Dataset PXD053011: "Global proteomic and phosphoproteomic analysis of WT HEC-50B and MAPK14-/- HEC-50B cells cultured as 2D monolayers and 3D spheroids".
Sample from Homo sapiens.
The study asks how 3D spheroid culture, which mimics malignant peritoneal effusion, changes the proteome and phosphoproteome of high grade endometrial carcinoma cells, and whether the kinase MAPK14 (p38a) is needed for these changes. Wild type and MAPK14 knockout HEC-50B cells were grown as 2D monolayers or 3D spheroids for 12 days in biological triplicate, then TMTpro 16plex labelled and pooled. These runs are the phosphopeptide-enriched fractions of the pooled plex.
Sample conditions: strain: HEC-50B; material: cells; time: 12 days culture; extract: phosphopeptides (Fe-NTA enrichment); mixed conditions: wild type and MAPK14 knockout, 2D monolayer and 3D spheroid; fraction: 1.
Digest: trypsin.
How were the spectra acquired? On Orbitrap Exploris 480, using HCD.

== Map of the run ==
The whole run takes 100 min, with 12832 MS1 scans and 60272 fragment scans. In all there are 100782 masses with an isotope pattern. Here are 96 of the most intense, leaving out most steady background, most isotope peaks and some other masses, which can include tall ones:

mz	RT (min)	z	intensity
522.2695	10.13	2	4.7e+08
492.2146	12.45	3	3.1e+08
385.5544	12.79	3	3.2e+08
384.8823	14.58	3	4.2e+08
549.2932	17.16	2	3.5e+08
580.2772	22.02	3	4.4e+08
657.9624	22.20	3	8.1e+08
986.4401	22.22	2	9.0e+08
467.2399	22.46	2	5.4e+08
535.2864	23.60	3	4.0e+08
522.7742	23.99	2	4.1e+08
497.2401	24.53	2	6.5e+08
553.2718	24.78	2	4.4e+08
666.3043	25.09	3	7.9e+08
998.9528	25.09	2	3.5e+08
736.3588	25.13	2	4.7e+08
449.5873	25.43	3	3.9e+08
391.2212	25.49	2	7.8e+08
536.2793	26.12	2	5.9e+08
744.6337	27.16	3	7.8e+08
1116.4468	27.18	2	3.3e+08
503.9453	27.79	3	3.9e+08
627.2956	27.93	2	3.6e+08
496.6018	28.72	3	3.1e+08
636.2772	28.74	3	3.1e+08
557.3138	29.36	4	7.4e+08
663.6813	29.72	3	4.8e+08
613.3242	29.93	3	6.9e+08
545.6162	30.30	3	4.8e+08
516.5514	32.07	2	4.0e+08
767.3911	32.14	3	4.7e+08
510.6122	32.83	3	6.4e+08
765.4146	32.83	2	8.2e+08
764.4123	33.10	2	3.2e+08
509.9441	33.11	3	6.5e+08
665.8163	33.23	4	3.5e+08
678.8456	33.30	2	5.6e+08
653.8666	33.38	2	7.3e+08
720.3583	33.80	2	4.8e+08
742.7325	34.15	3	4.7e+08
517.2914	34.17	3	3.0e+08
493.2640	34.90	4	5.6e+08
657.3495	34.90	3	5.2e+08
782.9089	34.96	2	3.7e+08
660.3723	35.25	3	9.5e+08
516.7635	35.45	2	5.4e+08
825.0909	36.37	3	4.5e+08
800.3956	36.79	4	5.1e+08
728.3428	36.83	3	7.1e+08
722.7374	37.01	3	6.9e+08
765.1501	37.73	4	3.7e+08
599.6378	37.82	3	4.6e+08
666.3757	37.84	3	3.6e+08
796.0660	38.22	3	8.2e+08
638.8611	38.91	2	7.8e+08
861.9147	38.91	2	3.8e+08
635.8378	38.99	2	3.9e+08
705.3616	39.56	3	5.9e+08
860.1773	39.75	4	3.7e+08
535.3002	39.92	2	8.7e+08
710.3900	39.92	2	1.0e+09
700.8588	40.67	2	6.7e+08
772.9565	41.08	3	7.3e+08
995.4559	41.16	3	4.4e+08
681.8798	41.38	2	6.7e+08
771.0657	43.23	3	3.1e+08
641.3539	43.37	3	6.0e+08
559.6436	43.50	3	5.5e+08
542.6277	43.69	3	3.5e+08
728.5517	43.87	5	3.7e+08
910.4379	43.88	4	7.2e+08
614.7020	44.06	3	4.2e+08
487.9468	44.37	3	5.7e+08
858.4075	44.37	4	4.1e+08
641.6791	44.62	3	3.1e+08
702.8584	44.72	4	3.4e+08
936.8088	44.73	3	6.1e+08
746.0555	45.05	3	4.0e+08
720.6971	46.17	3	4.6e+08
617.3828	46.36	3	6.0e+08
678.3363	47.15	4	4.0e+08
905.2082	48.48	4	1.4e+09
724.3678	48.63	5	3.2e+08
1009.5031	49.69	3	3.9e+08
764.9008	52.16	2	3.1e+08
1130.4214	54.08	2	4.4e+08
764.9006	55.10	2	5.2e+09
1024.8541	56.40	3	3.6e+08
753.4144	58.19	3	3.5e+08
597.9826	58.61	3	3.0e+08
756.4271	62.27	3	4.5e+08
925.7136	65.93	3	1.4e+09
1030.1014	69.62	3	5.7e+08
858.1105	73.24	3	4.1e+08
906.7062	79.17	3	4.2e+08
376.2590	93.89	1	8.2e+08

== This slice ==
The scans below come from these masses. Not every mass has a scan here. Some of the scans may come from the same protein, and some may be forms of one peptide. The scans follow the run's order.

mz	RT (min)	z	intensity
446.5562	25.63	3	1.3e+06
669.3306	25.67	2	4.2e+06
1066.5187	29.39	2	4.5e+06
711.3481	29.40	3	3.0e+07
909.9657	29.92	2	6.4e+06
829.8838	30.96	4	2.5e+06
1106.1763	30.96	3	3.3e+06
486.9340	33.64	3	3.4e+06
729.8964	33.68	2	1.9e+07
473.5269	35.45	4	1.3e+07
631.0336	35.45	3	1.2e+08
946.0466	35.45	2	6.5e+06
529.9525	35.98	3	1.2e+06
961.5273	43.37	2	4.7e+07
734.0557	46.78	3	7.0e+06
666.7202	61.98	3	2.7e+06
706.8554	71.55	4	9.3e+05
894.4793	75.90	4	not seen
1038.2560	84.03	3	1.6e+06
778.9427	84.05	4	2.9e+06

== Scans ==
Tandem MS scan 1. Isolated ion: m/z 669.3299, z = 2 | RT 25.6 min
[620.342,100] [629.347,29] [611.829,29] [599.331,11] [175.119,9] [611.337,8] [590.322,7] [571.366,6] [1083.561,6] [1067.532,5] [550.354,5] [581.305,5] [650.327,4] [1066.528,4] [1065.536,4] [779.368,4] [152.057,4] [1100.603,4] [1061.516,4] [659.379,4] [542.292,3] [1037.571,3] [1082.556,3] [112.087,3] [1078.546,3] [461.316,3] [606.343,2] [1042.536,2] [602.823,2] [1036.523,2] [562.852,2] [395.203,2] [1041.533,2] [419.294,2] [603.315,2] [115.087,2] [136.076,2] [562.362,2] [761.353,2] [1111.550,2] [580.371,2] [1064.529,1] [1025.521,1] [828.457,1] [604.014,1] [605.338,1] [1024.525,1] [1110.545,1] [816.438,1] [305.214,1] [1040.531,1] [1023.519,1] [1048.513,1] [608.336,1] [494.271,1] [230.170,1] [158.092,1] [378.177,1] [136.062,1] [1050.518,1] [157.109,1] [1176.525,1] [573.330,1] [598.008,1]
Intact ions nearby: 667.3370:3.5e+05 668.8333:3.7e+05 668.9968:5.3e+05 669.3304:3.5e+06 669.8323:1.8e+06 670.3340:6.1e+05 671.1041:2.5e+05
Proposed peptides: {"(tmtpro)-RES(ph)SVGYR": 0.95}
Protein: Ras and Rab interactor 1 (RIN1, Q13671)
Peak assignments: prec-H3PO4++ 620.342, y1 175.119, y5 581.305, y6-H3PO4 650.327, y7-H3PO4 779.368, b3-H3PO4 659.379, imm. R-NH3 112.087, b1 461.316, y3 395.203, imm. Y 136.076, a2 562.362, whole tag 305.214, y4 494.271, y1-NH3 158.092, y3-NH3 378.177, y1-H2O 157.109, b2-NH3 573.330

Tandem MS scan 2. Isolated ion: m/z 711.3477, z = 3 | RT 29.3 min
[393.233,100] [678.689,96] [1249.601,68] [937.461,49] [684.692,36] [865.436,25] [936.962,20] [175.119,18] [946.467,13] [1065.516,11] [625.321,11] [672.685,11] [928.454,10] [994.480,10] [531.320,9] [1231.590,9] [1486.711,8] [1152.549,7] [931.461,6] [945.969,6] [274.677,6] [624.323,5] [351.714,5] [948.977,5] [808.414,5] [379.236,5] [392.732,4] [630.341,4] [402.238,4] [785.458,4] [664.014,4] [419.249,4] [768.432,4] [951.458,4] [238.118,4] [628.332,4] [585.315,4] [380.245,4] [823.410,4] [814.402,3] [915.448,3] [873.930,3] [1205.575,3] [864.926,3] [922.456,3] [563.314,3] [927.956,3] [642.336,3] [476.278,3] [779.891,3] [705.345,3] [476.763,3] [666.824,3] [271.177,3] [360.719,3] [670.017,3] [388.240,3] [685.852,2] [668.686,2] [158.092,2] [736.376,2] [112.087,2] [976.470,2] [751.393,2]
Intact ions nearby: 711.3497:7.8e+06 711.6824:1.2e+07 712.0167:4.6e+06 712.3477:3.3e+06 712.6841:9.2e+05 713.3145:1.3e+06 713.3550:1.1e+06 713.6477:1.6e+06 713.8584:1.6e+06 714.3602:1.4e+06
Proposed peptides: {"(tmtpro)-SRPGT(ph)PSAEGGSTSSTLR": 0.99}
Protein: General transcription factor IIF subunit 1 (GTF2F1, P35269)
Peak assignments: b5-H3PO4++ 393.233, prec-H3PO4+++ 678.689, y13 1249.601, y9 865.436, y1 175.119, y11 1065.516, y10 994.480, b2-NH3 531.320, y13-H2O 1231.590, y16-H3PO4 1486.711, y12 1152.549, b2++ 274.677, b4++ 351.714, y8 808.414, b5-H3PO4 785.458, b9-H3PO4++ 585.315, b15-H3PO4++ 823.410, b16-H3PO4++ 873.930, y5 563.314, b11-H3PO4++ 642.336, y4 476.278, b14-H3PO4++ 779.891, prec-H2O+++ 705.345, y14-H3PO4++ 666.824, y2-NH3 271.177, b12-H3PO4++ 685.852, y1-NH3 158.092, b13-H3PO4++ 736.376, imm. R-NH3 112.087, y10-H2O 976.470, y7 751.393

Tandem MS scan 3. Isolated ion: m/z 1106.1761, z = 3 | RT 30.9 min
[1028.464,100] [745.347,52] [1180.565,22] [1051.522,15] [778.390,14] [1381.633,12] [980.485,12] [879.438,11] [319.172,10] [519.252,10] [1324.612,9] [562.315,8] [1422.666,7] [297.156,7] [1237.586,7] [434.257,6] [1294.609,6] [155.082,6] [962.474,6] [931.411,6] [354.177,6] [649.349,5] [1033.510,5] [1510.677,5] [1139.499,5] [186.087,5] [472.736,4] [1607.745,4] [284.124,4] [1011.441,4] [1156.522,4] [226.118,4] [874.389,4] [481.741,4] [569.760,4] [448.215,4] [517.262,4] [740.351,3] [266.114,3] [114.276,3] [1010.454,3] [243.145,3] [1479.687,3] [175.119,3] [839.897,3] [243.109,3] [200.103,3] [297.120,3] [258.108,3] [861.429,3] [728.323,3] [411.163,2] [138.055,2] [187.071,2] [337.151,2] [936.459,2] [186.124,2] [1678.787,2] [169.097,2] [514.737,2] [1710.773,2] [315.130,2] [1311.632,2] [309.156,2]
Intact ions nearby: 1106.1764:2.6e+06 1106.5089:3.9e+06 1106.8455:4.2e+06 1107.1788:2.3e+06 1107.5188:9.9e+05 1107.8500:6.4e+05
Proposed peptides: {"(tmtpro)-EQSETTAEGGQGQAQEGPAQPGEPEAEGSR": 0.99}
Protein: Ras and Rab interactor 1 (RIN1, Q13671)
Peak assignments: y10 1028.464, y7 745.347, b8 1180.565, b7 1051.522, b4 778.390, y14 1381.633, b6 980.485, b5 879.438, y3 319.172, y5 519.252, y13 1324.612, b2 562.315, b11 1422.666, internal PAQ 297.156, b9 1237.586, b1 434.257, b10 1294.609, internal GP 155.082, b6-H2O 962.474, y9 931.411, internal GPAQ 354.177, b3 649.349, b7-H2O 1033.510, y15 1510.677, y11-NH3 1139.499, internal GQ 186.087, b13 1607.745, internal EGP 284.124, y10-NH3 1011.441, y11 1156.522, internal QP 226.118, y8 874.389, y11-H2O++ 569.760, y4 448.215, internal EGP-H2O 266.114, y10-H2O 1010.454, b12 1479.687, y1 175.119, internal GGQ 243.109, internal QA 200.103, internal QEG-H2O 297.120, internal QE 258.108, b5-H2O 861.429, y7-NH3 728.323, internal EG 187.071, b14 1678.787, internal PA 169.097, y10++ 514.737, internal QEG 315.130

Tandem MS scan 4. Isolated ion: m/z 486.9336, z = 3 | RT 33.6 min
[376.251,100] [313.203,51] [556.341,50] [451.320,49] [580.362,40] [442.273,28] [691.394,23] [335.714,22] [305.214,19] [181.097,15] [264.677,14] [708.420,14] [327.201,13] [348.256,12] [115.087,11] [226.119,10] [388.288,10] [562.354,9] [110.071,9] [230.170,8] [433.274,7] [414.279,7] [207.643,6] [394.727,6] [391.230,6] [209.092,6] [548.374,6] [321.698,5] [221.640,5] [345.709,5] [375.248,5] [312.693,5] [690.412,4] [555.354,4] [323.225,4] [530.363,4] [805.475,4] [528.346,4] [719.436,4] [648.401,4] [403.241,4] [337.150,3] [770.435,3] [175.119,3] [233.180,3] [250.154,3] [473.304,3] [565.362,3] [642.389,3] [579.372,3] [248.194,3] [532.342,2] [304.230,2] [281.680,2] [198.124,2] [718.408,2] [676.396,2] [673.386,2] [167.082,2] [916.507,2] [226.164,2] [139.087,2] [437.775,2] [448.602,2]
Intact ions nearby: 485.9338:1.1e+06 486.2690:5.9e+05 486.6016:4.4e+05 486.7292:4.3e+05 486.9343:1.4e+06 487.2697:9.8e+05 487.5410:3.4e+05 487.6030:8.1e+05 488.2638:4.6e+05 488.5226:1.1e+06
Proposed peptides: {"(tmtpro)-APT(ph)PQEK(tmtpro)": 0.99}
Protein: General transcription factor IIF subunit 1 (GTF2F1, P35269)
Peak assignments: b1 376.251, b3-H3PO4 556.341, y1 451.320, y2 580.362, y3-NH3 691.394, whole tag 305.214, y3 708.420, a1 348.256, internal PQ 226.119, y2-H2O 562.354, y4-NH3++ 394.727, y3-H2O++ 345.709, y3-H2O 690.412, y4 805.475, y4++ 403.241, b2 473.304, y2-H2O++ 281.680, internal PQ-CO 198.124, y1++ 226.164

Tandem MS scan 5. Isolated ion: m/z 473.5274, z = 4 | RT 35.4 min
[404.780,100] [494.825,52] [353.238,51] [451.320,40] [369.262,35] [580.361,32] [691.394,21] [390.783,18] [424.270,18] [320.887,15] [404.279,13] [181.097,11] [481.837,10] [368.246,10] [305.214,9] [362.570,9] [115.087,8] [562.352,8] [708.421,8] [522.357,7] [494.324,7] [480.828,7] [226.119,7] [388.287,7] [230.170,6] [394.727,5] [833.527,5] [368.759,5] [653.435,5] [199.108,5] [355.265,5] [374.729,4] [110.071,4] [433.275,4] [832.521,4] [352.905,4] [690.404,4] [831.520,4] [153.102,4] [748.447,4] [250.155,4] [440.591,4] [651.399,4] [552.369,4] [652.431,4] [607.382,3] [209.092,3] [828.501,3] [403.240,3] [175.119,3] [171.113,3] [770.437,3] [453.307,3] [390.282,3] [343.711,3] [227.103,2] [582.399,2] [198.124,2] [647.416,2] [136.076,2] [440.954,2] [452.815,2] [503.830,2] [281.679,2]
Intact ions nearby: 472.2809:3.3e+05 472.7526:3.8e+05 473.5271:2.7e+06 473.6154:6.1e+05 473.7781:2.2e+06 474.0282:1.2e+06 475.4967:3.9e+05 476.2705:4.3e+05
Relative to scan 4, this peptide measures about 432.30 Da heavier. Recurring here: scan 4's y1, y2, y3 and y4++.
Proposed peptides: {"(tmtpro)-K(tmtpro)APT(ph)PQEK(tmtpro)": 0.99}
Protein: General transcription factor IIF subunit 1 (GTF2F1, P35269)
Peak assignments: b2++ 404.780, b4-H3PO4++ 494.825, y1 451.320, b1++ 369.262, y2 580.361, y3-NH3 691.394, whole tag 305.214, y2-H2O 562.352, y3 708.421, internal PQ 226.119, y4-NH3++ 394.727, y3-H2O 690.404, b6-H3PO4++ 607.382, y4++ 403.240, b3++ 453.307, internal PQ-CO 198.124, y2-H2O++ 281.679

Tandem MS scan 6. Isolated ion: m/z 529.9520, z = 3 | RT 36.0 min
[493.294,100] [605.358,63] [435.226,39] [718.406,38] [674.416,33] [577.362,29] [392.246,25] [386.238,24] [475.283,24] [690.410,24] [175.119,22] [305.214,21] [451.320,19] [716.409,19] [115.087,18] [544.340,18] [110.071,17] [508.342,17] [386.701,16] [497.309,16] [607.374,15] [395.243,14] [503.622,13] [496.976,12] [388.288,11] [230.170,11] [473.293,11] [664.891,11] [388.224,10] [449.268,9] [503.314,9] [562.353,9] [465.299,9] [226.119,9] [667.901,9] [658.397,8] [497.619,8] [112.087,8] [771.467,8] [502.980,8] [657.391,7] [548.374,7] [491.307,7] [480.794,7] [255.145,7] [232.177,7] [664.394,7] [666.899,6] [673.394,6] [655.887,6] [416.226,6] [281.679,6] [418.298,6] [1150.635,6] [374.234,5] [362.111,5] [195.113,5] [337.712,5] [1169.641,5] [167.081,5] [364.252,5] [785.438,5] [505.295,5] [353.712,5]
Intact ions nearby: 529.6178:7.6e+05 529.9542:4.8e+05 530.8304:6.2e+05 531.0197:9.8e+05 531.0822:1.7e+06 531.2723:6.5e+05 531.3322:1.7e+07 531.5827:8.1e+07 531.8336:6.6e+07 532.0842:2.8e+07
Proposed peptides: {"(tmtpro)-STPQPPS(ph)GK(tmtpro) via the M+1 peak": 0.99}
Protein: General transcription factor IIF subunit 1 (GTF2F1, P35269)
Peak assignments: b2 493.294, y5++ 435.226, b4 718.406, y4-H3PO4 674.416, y3-H3PO4 577.362, b1 392.246, y5-H3PO4++ 386.238, b2-H2O 475.283, a4 690.410, whole tag 305.214, y1 451.320, y2 508.342, y4++ 386.701, a3 562.353, a2 465.299, internal PQ 226.119, y5-H3PO4 771.467, internal PPS(ph) 362.111, internal PP 195.113, y4-H3PO4++ 337.712, a1 364.252

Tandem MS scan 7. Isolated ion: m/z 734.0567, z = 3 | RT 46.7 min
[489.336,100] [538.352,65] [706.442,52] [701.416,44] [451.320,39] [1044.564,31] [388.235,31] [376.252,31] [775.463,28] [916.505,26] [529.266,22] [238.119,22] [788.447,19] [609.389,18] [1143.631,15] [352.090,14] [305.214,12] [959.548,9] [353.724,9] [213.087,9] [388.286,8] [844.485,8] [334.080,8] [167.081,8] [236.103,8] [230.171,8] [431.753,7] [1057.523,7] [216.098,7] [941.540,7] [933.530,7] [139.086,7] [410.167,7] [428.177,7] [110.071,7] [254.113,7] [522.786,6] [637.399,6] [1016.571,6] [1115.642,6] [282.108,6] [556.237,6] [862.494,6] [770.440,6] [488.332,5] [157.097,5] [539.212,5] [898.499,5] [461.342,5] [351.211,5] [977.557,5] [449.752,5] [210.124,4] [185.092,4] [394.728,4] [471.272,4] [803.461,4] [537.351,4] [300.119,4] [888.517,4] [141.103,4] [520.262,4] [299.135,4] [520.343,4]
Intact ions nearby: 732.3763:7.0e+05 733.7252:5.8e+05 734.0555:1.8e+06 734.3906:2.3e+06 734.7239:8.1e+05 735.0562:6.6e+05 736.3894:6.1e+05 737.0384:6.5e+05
Proposed peptides: {"(tmtpro)-ALPDSQQVPSS(ph)PASK(tmtpro)": 0.98}
Protein: Regulator of G-protein signaling 12 (RGS12, O14924)
Peak assignments: b2 489.336, y2 538.352, y4 706.442, b4 701.416, y1 451.320, b7 1044.564, y5-H3PO4++ 388.235, b1 376.252, y5-H3PO4 775.463, b6 916.505, y7++ 529.266, b5 788.447, y3 609.389, b8 1143.631, internal PSS(ph) 352.090, whole tag 305.214, y7-H3PO4 959.548, y4++ 353.724, internal PD 213.087, internal PSS(ph)-H2O 334.080, internal PS-H2O 167.081, y6-H3PO4++ 431.753, y7 1057.523, internal SQ 216.098, internal PDSQ 428.177, a7 1016.571, a8 1115.642, internal PDS-H2O 282.108, internal PDSQQ 556.237, y6-H3PO4 862.494, b5-H2O 770.440, internal PS-CO 157.097, b6-H2O 898.499, a2 461.342, internal PS 185.092, internal PDS 300.119, a6 888.517, y7-H2O++ 520.262, y2-H2O 520.343

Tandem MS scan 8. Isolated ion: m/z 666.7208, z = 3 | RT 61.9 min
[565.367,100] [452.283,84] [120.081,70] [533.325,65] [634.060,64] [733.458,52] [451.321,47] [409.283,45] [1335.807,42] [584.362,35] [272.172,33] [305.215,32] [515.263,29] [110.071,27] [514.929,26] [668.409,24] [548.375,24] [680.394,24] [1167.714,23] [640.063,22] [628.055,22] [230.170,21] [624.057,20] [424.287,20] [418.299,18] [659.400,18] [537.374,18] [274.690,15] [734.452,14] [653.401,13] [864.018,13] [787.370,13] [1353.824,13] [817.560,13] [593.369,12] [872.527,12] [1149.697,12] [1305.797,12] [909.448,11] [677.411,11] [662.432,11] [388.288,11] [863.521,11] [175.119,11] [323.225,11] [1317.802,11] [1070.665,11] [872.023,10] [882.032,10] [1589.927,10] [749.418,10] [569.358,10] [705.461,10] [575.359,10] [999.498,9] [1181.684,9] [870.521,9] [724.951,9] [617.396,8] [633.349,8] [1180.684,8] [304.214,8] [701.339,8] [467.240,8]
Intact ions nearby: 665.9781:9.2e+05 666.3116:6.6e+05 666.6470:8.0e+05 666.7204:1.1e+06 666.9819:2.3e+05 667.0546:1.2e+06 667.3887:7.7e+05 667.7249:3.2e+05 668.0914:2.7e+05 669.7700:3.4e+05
Proposed peptides: {"(tmtpro)-FIPAPPSS(ph)PLRK(tmtpro)": 0.90, "(tmtpro)-FIPAPPS(ph)SPLRK(tmtpro)": 0.10}
Too few site-determining ions to place the modification firmly.
Protein: CCR4-NOT transcription complex subunit 10 (CNOT10, Q9H9A5)
Peak assignments (top candidate): b2 565.367, b1 452.283, imm. F 120.081, prec-H3PO4+++ 634.060, b4 733.458, y1 451.321, y4++ 409.283, y10-H3PO4 1335.807, y8-H3PO4++ 584.362, whole tag 305.215, y10-H3PO4++ 668.409, y8-H3PO4 1167.714, a1 424.287, a2 537.374, y4 817.560, y7-H3PO4 1070.665, a4 705.461, y11-H3PO4++ 724.951, y8++ 633.349, y2++ 304.214

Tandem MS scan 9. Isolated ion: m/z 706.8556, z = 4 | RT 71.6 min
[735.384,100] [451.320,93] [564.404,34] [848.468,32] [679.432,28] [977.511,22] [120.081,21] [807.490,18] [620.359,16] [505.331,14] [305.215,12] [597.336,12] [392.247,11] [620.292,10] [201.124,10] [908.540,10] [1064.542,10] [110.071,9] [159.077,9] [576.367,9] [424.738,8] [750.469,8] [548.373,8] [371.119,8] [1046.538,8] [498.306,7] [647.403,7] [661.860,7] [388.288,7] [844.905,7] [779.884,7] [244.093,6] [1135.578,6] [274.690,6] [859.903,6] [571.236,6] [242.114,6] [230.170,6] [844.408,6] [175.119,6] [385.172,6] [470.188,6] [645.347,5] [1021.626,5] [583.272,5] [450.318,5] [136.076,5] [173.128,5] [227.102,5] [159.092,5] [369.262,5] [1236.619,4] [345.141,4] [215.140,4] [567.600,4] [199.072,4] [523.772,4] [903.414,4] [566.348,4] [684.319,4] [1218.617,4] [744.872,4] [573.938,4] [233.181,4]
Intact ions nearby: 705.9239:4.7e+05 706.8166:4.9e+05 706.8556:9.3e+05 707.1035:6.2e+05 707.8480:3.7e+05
Proposed peptides: {"(tmtpro)-SLDDLESATVS(ph)DGELTGADLK(tmtpro)": 0.80, "(tmtpro)-SLDDLESAT(ph)VSDGELTGADLK(tmtpro)": 0.15}
Too few site-determining ions to place the modification firmly.
Protein: Regulator of G-protein signaling 12 (RGS12, O14924)
Peak assignments (top candidate): b4 735.384, y1 451.320, y2 564.404, b5 848.468, y3 679.432, b6 977.511, y5 807.490, b3 620.359, b2 505.331, whole tag 305.215, b1 392.247, internal TV 201.124, y6 908.540, b7 1064.542, internal SA 159.077, y4 750.469, b7-H2O 1046.538, y10++ 661.860, internal GAD 244.093, b8 1135.578, y7 1021.626, internal TV-CO 173.128, b9 1236.619, internal TGAD 345.141, internal LT 215.140, b9-H2O 1218.617

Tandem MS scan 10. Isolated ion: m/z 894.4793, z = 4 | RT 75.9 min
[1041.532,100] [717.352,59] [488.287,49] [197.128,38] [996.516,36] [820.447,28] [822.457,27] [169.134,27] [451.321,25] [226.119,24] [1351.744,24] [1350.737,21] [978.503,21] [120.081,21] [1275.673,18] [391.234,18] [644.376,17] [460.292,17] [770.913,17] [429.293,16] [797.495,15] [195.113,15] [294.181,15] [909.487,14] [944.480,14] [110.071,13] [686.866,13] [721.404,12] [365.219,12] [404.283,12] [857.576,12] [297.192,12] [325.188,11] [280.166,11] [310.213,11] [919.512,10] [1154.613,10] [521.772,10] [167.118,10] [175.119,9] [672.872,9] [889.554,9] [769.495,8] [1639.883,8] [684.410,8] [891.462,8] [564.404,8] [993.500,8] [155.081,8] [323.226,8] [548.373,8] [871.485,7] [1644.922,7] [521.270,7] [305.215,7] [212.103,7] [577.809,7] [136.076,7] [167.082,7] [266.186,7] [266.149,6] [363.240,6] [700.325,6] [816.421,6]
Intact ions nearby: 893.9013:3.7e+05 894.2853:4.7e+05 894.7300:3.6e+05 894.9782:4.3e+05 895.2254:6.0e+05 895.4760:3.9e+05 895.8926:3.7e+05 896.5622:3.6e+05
Proposed peptides: {"(tmtpro)-VSTETSSPLS(ph)PPAVPPPPVPVLPGAVPSQTER": 0.90}
Protein: Ras and Rab interactor 1 (RIN1, Q13671)
Peak assignments: y10 1041.532, y6 717.352, internal PPPPV 488.287, b7 996.516, b5 822.457, internal PGA 226.119, y13 M+1 1351.744, y13 1350.737, b7-H2O 978.503, b10-H3PO4 1275.673, internal VPPP 391.234, internal VPP 294.181, b6 909.487, y9 944.480, b4 721.404, internal PPAV 365.219, b1 404.283, internal PGAV 325.188, internal PVL 310.213, y18++ 919.512, y11 1154.613, y1 175.119, b14-H3PO4 1639.883, y10++ 521.270, whole tag 305.215, y11++ 577.809, internal PPA 266.149, y6-NH3 700.325, y7 816.421

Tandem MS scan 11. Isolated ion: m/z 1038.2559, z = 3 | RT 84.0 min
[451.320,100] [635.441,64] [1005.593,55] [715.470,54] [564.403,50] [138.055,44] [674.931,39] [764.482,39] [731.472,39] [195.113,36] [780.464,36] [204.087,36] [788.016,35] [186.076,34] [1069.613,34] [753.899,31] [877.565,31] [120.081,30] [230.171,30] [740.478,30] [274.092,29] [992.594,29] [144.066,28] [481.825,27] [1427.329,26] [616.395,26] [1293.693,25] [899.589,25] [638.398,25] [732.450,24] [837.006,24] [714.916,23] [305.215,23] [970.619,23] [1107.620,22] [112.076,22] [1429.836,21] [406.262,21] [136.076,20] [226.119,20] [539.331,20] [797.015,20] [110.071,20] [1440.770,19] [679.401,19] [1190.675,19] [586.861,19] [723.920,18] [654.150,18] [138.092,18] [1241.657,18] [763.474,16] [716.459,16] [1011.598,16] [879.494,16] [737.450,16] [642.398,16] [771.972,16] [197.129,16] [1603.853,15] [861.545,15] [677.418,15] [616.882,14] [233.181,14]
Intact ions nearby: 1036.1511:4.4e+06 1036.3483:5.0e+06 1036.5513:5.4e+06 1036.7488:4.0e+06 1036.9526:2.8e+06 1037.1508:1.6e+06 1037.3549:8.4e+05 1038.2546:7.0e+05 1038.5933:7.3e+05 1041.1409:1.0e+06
Proposed peptides: {"(tmtpro)-RK(tmtpro)S(ph)TITALLFGEDDLEALK(tmtpro)": 0.80, "(tmtpro)-RK(tmtpro)STIT(ph)ALLFGEDDLEALK(tmtpro)": 0.15}
Too few site-determining ions to place the modification firmly.
Protein: Small G protein signaling modulator 3 (SGSM3, Q96HU1)
Peak assignments (top candidate): y1 451.320, y3 635.441, prec-H3PO4+++ 1005.593, y2 564.403, b7-H3PO4++ 674.931, y4 764.482, b8-H3PO4++ 731.472, b8++ 780.464, b9-H3PO4++ 788.016, b14-H3PO4++ 1069.613, y5 877.565, imm. F 120.081, y6 992.594, b3-H3PO4++ 481.825, y9 1293.693, b9++ 837.006, b7-H2O++ 714.916, whole tag 305.215, y7 1107.620, y10 1440.770, b6-H2O++ 679.401, b16-H3PO4++ 1190.675, b7++ 723.920, b10-H3PO4++ 861.545

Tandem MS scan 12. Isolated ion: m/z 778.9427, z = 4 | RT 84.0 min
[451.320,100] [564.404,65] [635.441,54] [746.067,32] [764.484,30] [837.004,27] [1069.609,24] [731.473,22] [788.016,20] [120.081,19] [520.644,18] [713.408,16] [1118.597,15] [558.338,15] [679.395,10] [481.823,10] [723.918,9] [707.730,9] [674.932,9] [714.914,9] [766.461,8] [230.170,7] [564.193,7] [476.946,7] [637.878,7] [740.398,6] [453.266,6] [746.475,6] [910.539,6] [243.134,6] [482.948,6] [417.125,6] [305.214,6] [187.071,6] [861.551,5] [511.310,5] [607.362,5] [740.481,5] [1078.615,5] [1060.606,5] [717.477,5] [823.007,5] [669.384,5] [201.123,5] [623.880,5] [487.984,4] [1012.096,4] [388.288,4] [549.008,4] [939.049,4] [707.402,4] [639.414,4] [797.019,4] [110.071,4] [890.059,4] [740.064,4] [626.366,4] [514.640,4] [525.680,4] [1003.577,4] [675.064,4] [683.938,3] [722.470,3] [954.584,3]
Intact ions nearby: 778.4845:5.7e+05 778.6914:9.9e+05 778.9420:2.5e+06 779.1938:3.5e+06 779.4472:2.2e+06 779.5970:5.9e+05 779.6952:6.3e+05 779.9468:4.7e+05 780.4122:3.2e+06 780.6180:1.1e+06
Proposed peptides: {"(tmtpro)-RK(tmtpro)S(ph)TITALLFGEDDLEALK(tmtpro)": 0.95}
Protein: Small G protein signaling modulator 3 (SGSM3, Q96HU1)
Peak assignments: y1 451.320, y2 564.404, y3 635.441, b14+++ 746.067, y4 764.484, b9++ 837.004, b14-H3PO4++ 1069.609, b8-H3PO4++ 731.473, b9-H3PO4++ 788.016, imm. F 120.081, b8+++ 520.644, b14++ 1118.597, b9+++ 558.338, b6-H2O++ 679.395, b3-H3PO4++ 481.823, b7++ 723.918, b13+++ 707.730, b7-H3PO4++ 674.932, b7-H2O++ 714.914, b5++ 637.878, y4-H2O 746.475, b10++ 910.539, internal LE 243.134, b7+++ 482.948, internal GEDD 417.125, whole tag 305.214, internal GE 187.071, b10-H3PO4++ 861.551, b10+++ 607.362, b3 1060.606, b12+++ 669.384, b13-H3PO4++ 1012.096, b11++ 939.049, b6-H3PO4++ 639.414, b11-H3PO4++ 890.059, b11+++ 626.366, b12++ 1003.577, b12-H3PO4++ 954.584

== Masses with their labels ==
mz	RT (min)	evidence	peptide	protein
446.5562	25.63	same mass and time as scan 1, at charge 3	(tmtpro)-RES(ph)SVGYR	RIN1
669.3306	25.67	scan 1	(tmtpro)-RES(ph)SVGYR	RIN1
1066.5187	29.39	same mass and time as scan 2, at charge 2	(tmtpro)-SRPGT(ph)PSAEGGSTSSTLR	GTF2F1
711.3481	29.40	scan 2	(tmtpro)-SRPGT(ph)PSAEGGSTSSTLR	GTF2F1
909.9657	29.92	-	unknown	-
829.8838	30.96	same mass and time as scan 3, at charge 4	(tmtpro)-EQSETTAEGGQGQAQEGPAQPGEPEAEGSR	RIN1
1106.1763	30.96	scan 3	(tmtpro)-EQSETTAEGGQGQAQEGPAQPGEPEAEGSR	RIN1
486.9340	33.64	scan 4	(tmtpro)-APT(ph)PQEK(tmtpro)	GTF2F1
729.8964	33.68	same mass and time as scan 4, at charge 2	(tmtpro)-APT(ph)PQEK(tmtpro)	GTF2F1
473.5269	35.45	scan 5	(tmtpro)-K(tmtpro)APT(ph)PQEK(tmtpro)	GTF2F1
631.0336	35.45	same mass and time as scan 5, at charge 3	(tmtpro)-K(tmtpro)APT(ph)PQEK(tmtpro)	GTF2F1
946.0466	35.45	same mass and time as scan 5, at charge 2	(tmtpro)-K(tmtpro)APT(ph)PQEK(tmtpro)	GTF2F1
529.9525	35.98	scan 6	(tmtpro)-STPQPPS(ph)GK(tmtpro) via the M+1 peak	GTF2F1
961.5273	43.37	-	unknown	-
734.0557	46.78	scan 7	(tmtpro)-ALPDSQQVPSS(ph)PASK(tmtpro)	RGS12
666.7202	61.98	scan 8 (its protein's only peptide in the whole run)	(tmtpro)-FIPAPPSS(ph)PLRK(tmtpro) (site uncertain)	CNOT10 (rests on one peptide)
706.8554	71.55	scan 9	(tmtpro)-SLDDLESATVS(ph)DGELTGADLK(tmtpro) (site uncertain)	RGS12
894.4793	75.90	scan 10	(tmtpro)-VSTETSSPLS(ph)PPAVPPPPVPVLPGAVPSQTER	RIN1
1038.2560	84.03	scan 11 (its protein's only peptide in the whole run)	(tmtpro)-RK(tmtpro)S(ph)TITALLFGEDDLEALK(tmtpro) (site uncertain)	SGSM3 (rests on one peptide)
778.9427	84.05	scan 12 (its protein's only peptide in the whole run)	(tmtpro)-RK(tmtpro)S(ph)TITALLFGEDDLEALK(tmtpro)	SGSM3 (rests on one peptide)

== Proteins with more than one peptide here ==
- Scans 1, 3 and 10: 3 peptides of Ras and Rab interactor 1 (RIN1, Q13671). These scans cover residues 249-280, 289-296 and 750-779 of its 783 residues.
- Scans 2, 4, 5 and 6: 4 peptides of General transcription factor IIF subunit 1 (GTF2F1, P35269). These scans cover residues 328-335, 385-402 and 436-444 of its 517 residues.
- Scans 7 and 9: 2 peptides of Regulator of G-protein signaling 12 (RGS12, O14924). These scans cover residues 661-681 and 840-854 of its 1447 residues.